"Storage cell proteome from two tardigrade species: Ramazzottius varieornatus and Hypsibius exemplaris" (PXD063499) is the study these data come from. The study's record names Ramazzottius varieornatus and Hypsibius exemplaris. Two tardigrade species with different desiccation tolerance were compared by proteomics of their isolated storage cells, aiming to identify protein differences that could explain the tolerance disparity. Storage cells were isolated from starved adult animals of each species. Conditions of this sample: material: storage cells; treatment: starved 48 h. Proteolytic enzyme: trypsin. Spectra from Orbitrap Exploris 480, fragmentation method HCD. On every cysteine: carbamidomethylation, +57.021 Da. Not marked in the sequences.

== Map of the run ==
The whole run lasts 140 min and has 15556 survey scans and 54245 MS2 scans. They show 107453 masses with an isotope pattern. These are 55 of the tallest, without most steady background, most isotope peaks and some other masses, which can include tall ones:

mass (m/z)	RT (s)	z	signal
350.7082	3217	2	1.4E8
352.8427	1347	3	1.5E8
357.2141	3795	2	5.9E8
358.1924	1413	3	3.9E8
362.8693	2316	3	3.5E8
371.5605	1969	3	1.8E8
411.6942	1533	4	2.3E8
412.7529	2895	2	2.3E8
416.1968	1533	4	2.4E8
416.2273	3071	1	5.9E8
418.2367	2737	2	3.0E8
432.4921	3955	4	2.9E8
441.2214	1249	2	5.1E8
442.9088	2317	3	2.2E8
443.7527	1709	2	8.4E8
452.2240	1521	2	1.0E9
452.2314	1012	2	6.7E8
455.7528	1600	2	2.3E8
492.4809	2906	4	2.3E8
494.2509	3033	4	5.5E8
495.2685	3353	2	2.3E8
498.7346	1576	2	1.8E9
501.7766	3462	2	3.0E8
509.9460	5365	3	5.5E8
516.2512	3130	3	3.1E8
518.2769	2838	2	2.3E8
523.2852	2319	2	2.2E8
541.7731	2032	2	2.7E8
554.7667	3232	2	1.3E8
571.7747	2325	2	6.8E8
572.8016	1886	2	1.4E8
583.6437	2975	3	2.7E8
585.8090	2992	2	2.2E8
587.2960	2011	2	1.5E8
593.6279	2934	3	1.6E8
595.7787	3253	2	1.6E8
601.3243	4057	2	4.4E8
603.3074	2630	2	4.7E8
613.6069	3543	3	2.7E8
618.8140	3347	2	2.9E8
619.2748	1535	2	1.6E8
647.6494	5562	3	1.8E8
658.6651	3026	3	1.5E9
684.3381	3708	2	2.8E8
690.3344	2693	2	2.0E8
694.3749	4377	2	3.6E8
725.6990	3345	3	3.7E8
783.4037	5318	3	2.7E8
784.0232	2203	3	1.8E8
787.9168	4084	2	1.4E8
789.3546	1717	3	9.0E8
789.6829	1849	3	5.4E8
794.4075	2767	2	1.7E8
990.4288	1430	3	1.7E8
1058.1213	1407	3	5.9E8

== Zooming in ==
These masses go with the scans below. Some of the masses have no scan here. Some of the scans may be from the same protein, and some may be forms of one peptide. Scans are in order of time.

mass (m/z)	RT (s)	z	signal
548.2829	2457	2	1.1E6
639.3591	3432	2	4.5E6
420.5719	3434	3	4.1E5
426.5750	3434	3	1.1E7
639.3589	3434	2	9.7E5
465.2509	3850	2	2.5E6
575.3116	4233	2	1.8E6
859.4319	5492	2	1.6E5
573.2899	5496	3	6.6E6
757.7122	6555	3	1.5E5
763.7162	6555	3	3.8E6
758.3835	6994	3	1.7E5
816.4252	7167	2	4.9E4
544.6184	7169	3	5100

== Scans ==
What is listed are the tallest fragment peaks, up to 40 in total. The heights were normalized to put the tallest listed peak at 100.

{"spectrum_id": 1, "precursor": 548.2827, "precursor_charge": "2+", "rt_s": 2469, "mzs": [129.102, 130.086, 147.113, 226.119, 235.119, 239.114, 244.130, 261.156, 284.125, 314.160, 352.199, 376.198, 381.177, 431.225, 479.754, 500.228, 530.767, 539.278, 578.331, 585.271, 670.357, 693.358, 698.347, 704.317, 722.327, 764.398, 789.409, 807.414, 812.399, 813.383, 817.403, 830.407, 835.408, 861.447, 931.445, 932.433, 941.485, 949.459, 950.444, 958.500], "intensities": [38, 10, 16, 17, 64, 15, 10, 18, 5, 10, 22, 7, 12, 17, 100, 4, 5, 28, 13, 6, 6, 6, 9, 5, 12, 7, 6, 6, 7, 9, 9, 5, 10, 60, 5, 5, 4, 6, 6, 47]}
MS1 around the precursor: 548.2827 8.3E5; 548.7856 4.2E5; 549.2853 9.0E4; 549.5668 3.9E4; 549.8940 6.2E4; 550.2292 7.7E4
Call: HPPADFGLNK (99%)
Peak identities: y(1) (147.113), y(2) (261.156), y(5) (578.331), y(6) (693.358), y(7) (764.398), y(8) (861.447), y(8)^2 (431.225), y(9) (958.500), y(9)^2 (479.754), b(2) (235.119), b(7) (722.327), b(8) (835.408), b(9) (949.459), y(1)-18 (129.102), y(1)-17 (130.086), y(2)-17 (244.130), b(3)-18 (314.160), b(5)-18 (500.228), b(7)-18 (704.317), b(8)-18 (817.403), b(9)-18 (931.445), b(9)-17 (932.433), a(8) (807.414), precursor-18^2 (539.278), PAD internal (284.125), PPAD internal (381.177), PPADFG internal (585.271)

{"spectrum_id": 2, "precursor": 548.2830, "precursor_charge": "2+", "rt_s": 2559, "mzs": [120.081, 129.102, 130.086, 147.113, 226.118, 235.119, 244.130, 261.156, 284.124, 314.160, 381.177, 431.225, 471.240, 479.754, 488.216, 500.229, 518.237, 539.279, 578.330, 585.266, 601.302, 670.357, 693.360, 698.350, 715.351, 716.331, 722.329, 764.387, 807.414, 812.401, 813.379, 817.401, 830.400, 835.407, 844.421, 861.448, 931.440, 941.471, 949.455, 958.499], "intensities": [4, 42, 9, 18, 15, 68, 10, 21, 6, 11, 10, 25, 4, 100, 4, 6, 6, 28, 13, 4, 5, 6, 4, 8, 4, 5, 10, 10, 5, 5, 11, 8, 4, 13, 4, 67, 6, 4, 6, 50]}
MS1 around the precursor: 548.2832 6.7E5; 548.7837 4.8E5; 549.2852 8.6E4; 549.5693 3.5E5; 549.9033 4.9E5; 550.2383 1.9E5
Same precursor as scan 1, but 2 min later. Shared peaks include scan 1's y(2), y(5), y(6), y(7), y(8), y(8)^2, y(9) and y(9)^2.
Call: HPPADFGLNK (99%)
Peak identities: y(1) (147.113), y(2) (261.156), y(5) (578.330), y(6) (693.360), y(7) (764.387), y(8) (861.448), y(8)^2 (431.225), y(9) (958.499), y(9)^2 (479.754), b(2) (235.119), b(5) (518.237), b(7) (722.329), b(8) (835.407), b(9) (949.455), y(1)-18 (129.102), y(1)-17 (130.086), y(2)-17 (244.130), y(8)-17 (844.421), y(9)-17 (941.471), y(9)-17^2 (471.240), b(3)-18 (314.160), b(5)-18 (500.229), b(8)-18 (817.401), b(9)-18 (931.440), a(8) (807.414), precursor-18^2 (539.279), PAD internal (284.124), PPAD internal (381.177), PADFG internal (488.216), PPADFG internal (585.266), PADFGL internal (601.302), Imm-F (120.081)

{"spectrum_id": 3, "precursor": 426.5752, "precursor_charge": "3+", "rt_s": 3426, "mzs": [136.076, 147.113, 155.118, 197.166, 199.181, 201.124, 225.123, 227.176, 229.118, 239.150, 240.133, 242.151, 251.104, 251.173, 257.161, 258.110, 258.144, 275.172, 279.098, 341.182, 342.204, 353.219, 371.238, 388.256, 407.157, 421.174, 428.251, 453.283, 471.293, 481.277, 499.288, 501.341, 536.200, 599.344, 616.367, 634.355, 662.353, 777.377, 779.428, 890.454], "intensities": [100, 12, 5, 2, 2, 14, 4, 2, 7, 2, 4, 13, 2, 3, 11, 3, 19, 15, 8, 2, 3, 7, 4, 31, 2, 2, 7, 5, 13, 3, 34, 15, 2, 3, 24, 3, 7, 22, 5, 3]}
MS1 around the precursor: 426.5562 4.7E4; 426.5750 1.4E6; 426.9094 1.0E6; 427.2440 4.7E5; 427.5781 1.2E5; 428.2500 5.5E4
Call: KIEGAYDILQK (99%)
Peak identities: y(1) (147.113), y(2) (275.172), y(3) (388.256), y(4) (501.341), y(4)^2 (251.173), y(5) (616.367), y(6) (779.428), b(4) (428.251), b(5) (499.288), b(6) (662.353), b(7) (777.377), b(8) (890.454), y(2)-18 (257.161), y(2)-17 (258.144), y(5)-17 (599.344), b(3)-18 (353.219), b(5)-18 (481.277), a(5) (471.293), a(6) (634.355), IL-28 internal (199.181), DI-28 internal (201.124), IL internal (227.176), DI internal (229.118), LQ internal (242.151), YD-28 internal (251.104), EGA internal (258.110), YD internal (279.098), DIL internal (342.204), GAYD internal (407.157), EGAY internal (421.174), Imm-Y (136.076)

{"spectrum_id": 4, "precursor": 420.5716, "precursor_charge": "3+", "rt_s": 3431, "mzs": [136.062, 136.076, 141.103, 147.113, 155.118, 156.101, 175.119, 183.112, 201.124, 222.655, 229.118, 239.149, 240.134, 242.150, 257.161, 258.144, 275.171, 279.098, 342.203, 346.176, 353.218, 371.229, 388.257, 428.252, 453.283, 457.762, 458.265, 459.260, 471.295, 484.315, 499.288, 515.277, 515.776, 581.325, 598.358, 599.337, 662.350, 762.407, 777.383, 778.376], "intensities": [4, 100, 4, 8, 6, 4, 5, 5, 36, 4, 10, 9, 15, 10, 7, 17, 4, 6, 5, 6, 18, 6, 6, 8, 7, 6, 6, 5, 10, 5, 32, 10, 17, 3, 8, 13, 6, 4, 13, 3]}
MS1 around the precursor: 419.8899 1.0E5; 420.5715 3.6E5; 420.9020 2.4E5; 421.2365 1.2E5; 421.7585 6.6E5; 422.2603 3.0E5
Relative to scan 3, the neutral mass is about 18.01 Da lighter. Recurring here: scan 3's b(4), b(5), b(6), y(1), y(2) and y(3). Shifted by that mass: that scan's y(5) to 598.358.
Call: KIEGAYD[-18.0106]ILQK (75%)
Peak identities: y(1) (147.113), y(2) (275.171), y(3) (388.257), y(5) (598.358), b(3) (371.229), b(4) (428.252), b(5) (499.288), b(6) (662.350), y(2)-18 (257.161), y(2)-17 (258.144), y(4)-17 (484.315), y(5)-17 (581.325), b(3)-18 (353.218), a(5) (471.295), LQ internal (242.150), Imm-Y (136.076)

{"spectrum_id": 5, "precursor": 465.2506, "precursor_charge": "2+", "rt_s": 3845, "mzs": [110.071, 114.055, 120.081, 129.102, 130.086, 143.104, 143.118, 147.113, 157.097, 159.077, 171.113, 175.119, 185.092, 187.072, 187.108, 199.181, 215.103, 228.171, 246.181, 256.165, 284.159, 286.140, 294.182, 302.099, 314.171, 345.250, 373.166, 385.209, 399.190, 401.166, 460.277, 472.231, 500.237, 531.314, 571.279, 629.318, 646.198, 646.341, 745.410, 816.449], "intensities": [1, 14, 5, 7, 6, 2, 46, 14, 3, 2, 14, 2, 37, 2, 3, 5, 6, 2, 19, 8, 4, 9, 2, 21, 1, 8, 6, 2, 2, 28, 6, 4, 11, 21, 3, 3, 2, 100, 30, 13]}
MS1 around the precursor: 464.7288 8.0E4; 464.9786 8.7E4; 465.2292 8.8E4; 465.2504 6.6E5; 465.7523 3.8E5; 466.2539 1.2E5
Call: [+42.0106]-AAVDADVVK (99%)
Peak identities: y(1) (147.113), y(2) (246.181), y(3) (345.250), y(4) (460.277), y(5) (531.314), y(6) (646.341), y(7) (745.410), y(8) (816.449), b(1) (114.055), b(2) (185.092), b(3) (284.159), b(4) (399.190), y(1)-18 (129.102), y(1)-17 (130.086), y(2)-18 (228.171), y(6)-17 (629.318), a(2) (157.097), a(3) (256.165), AV-28 internal (143.118), DA-28 internal (159.077), AV internal (171.113), DA internal (187.072), VD-28 internal (187.108), VD internal (215.103), AVD internal (286.140), DAD internal (302.099), DVV internal (314.171), ADVV internal (385.209), VDAD internal (401.166)

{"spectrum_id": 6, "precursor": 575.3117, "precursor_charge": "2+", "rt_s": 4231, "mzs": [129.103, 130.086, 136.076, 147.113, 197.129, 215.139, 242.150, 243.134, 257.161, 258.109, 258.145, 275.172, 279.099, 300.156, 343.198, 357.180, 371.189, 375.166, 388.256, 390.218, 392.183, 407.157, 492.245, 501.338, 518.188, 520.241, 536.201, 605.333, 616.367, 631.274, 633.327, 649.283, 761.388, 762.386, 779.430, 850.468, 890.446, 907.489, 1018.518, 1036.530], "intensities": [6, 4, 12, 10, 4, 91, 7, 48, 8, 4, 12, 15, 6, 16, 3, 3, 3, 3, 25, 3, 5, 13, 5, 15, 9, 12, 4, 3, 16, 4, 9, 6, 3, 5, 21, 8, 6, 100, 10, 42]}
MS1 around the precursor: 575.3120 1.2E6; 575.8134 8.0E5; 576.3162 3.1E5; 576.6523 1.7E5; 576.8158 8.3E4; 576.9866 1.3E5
Relative to scan 3, this peptide measures about 128.09 Da lighter. Shared peaks include scan 3's y(1), y(2), y(3), y(4), y(5) and y(6). Shifted by that mass: that scan's b(4) to 300.156 (b(3) here), b(5) to 371.189 (b(4) here), b(7) to 649.283 (b(6) here).
Call: IEGAYDILQK (99%)
Peak identities: y(1) (147.113), y(2) (275.172), y(3) (388.256), y(4) (501.338), y(5) (616.367), y(6) (779.430), y(6)^2 (390.218), y(7) (850.468), y(8) (907.489), y(9) (1036.530), b(2) (243.134), b(3) (300.156), b(4) (371.189), b(6) (649.283), y(1)-18 (129.103), y(1)-17 (130.086), y(2)-18 (257.161), y(2)-17 (258.145), y(9)-18 (1018.518), b(6)-18 (631.274), a(2) (215.139), a(4) (343.198), LQ internal (242.150), EGA internal (258.109), YD internal (279.099), YDI internal (392.183), GAYD internal (407.157), Imm-Y (136.076)

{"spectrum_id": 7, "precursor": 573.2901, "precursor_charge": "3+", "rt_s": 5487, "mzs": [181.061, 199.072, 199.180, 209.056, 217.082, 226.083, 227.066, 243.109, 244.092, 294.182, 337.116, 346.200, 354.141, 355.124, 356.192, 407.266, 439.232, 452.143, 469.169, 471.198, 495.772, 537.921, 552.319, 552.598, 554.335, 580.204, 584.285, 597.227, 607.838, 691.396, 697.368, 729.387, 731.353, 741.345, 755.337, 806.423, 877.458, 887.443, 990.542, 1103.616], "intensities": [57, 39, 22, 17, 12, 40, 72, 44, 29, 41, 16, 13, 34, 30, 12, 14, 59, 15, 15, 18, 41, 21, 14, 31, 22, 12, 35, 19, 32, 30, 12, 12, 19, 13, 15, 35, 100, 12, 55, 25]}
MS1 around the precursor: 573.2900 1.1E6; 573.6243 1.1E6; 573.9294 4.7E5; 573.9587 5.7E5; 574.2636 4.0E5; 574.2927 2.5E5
Call: EDQNQLIADHFLFK (99%)
Peak identities: y(2) (294.182), y(3) (407.266), y(4) (554.335), y(5) (691.396), y(5)^2 (346.200), y(6) (806.423), y(7) (877.458), y(7)^2 (439.232), y(8) (990.542), y(8)^2 (495.772), y(9) (1103.616), y(9)^2 (552.319), y(10)-17^2 (607.838), b(2)-18 (227.066), b(3)-18 (355.124), b(4)-18 (469.169), b(5)-18 (597.227), a(2) (217.082), QN internal (243.109), DQ internal (244.092), NQL internal (356.192), ADHF internal (471.198)

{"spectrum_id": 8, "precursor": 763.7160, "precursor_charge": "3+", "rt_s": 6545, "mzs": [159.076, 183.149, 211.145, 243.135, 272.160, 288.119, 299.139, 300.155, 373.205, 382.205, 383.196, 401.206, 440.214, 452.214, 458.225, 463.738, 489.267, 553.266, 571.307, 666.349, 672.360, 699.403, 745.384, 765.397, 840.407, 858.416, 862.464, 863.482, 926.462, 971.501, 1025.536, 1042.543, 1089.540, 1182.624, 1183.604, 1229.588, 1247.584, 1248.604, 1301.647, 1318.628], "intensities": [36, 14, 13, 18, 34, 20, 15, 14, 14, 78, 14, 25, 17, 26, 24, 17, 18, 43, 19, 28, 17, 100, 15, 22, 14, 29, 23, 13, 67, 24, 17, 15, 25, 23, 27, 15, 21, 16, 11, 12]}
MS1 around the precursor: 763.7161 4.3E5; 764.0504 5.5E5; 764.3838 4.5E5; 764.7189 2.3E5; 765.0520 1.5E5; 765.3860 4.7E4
Call: SALEGLTGELAGTYYPLTGM[+15.9949]TK (99%)
Peak identities: y(4) (452.214), y(5) (553.266), y(6) (666.349), y(7)^2 (382.205), y(8) (926.462), y(8)^2 (463.738), y(9) (1089.540), y(11) (1247.584), y(12) (1318.628), b(2) (159.076), b(3) (272.160), b(4) (401.206), b(5) (458.225), b(6) (571.307), b(7) (672.360), b(9) (858.416), b(10) (971.501), b(11) (1042.543), y(5)-64 (489.267), y(7)-64 (699.403), y(7)-18 (745.384), y(7)-18^2 (373.205), y(8)-64 (862.464), y(9)-64 (1025.536), y(11)-64 (1183.604), y(11)-18 (1229.588), b(4)-18 (383.196), b(5)-18 (440.214), b(9)-18 (840.407), PL-28 internal (183.149), PL internal (211.145), LE internal (243.135), TGE internal (288.119), LEG internal (300.155)

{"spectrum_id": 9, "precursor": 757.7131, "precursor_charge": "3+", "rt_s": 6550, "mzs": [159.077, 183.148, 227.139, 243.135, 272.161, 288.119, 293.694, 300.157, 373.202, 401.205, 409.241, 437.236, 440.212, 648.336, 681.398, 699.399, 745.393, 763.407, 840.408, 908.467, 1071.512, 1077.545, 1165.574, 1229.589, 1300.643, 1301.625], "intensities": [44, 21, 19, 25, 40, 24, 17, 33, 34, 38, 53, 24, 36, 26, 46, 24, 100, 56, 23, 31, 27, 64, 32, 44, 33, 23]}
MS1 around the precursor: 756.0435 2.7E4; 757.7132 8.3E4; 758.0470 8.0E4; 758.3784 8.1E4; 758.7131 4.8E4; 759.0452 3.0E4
Call: SALEGLTGELAGTYYPLT[-18.0106]GM[+15.9949]TK (20%) or SALEGLTGELAGTYYPLTGM[+15.9949]T[-18.0106]K (20%)
Peak identities, assuming the first: y(6) (648.336), y(7) (745.393), y(7)^2 (373.202), y(8) (908.467), y(9) (1071.512), y(11) (1229.589), y(12) (1300.643), b(2) (159.077), b(3) (272.161), b(4) (401.205), y(7)-64 (681.398), b(5)-18 (440.212), b(9)-18 (840.408), LE internal (243.135), TGE internal (288.119), LEG internal (300.157)

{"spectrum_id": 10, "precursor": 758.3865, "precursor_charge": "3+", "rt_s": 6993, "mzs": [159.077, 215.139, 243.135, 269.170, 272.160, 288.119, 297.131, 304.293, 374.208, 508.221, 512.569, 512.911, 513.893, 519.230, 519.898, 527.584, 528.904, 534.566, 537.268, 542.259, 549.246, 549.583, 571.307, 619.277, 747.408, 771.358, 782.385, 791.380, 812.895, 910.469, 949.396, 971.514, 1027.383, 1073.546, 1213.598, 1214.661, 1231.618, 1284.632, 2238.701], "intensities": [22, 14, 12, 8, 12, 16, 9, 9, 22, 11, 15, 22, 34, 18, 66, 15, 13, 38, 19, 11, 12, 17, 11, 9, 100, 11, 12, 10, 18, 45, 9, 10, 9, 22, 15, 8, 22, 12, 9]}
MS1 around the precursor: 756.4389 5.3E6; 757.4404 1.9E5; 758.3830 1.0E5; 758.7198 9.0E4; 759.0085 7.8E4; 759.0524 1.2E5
Compared with scan 8, the neutral mass is about 15.99 Da lighter. The peaks in common include scan 8's b(2), b(3), b(6) and b(10). Moved by the same mass, divided by the ion's charge: scan 8's y(5) to 537.268, y(7)^2 to 374.208, y(8) to 910.469, y(9) to 1073.546, y(11) to 1231.618.
Call: SALEGLTGELAGTYYPLTGMTK (90%)
Peak identities: y(5) (537.268), y(7) (747.408), y(7)^2 (374.208), y(8) (910.469), y(9) (1073.546), y(11) (1231.618), b(2) (159.077), b(3) (272.160), b(6) (571.307), b(10) (971.514), y(11)-18 (1213.598), y(12)-18 (1284.632), LT internal (215.139), LE internal (243.135), TGE internal (288.119)

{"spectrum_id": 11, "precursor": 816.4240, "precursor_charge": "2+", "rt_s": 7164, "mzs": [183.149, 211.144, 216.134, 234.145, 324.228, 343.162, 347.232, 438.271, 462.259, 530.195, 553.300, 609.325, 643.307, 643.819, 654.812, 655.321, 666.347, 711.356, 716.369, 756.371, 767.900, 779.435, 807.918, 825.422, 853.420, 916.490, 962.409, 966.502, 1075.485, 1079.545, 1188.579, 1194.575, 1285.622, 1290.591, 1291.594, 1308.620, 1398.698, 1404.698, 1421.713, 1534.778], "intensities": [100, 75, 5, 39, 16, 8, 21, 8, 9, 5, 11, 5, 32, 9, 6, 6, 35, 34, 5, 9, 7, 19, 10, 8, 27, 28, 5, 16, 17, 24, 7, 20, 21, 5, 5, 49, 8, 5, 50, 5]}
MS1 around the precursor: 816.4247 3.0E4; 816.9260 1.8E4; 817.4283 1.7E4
Call: PIINDYHIGFDISK (99%)
Peak identities: y(2) (234.145), y(3) (347.232), y(4) (462.259), y(5) (609.325), y(6) (666.347), y(7) (779.435), y(8) (916.490), y(9) (1079.545), y(10) (1194.575), y(11) (1308.620), y(11)^2 (654.812), y(12) (1421.713), y(12)^2 (711.356), y(13) (1534.778), y(13)^2 (767.900), b(2) (211.144), b(3) (324.228), b(4) (438.271), b(5) (553.300), b(6) (716.369), b(7) (853.420), b(8) (966.502), b(11) (1285.622), b(11)^2 (643.307), b(12) (1398.698), y(2)-18 (216.134), y(11)-17 (1291.594), y(12)-17 (1404.698), a(2) (183.149), a(7) (825.422), precursor-17^2 (807.918), IND internal (343.162)

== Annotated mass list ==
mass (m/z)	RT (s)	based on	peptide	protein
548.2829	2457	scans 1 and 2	HPPADFGLNK	arginine kinase (A0A1D1UWK8)
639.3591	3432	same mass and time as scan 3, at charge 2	KIEGAYDILQK	arginine kinase (A0A1D1UWK8)
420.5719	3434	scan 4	KIEGAYD[-18.0106]ILQK (uncertain)	arginine kinase (A0A1D1UWK8), if the peptide is right
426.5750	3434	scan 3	KIEGAYDILQK	arginine kinase (A0A1D1UWK8)
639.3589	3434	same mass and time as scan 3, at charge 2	KIEGAYDILQK	arginine kinase (A0A1D1UWK8)
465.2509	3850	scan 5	[+42.0106]-AAVDADVVK	arginine kinase (A0A1D1UWK8)
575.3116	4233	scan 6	IEGAYDILQK	arginine kinase (A0A1D1UWK8)
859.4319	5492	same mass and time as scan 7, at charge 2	EDQNQLIADHFLFK	arginine kinase (A0A1D1UWK8)
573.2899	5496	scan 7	EDQNQLIADHFLFK	arginine kinase (A0A1D1UWK8)
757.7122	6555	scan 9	SALEGLTGELAGTYYPLT[-18.0106]GM[+15.9949]TK (only a guess)	arginine kinase (A0A1D1UWK8), if the peptide is right
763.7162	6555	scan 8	SALEGLTGELAGTYYPLTGM[+15.9949]TK	arginine kinase (A0A1D1UWK8)
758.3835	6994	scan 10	SALEGLTGELAGTYYPLTGMTK	arginine kinase (A0A1D1UWK8)
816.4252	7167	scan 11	PIINDYHIGFDISK	arginine kinase (A0A1D1UWK8)
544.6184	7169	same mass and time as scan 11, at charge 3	PIINDYHIGFDISK	arginine kinase (A0A1D1UWK8)

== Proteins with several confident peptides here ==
- Scans 1, 2, 3, 5, 6, 7, 8, 10 and 11: 7 peptides of arginine kinase (RvY_03866-1, A0A1D1UWK8). These scans cover residues 2-21, 86-99, 103-112 and 159-194 of its 364 residues. Scans 4 and 9 may belong here too.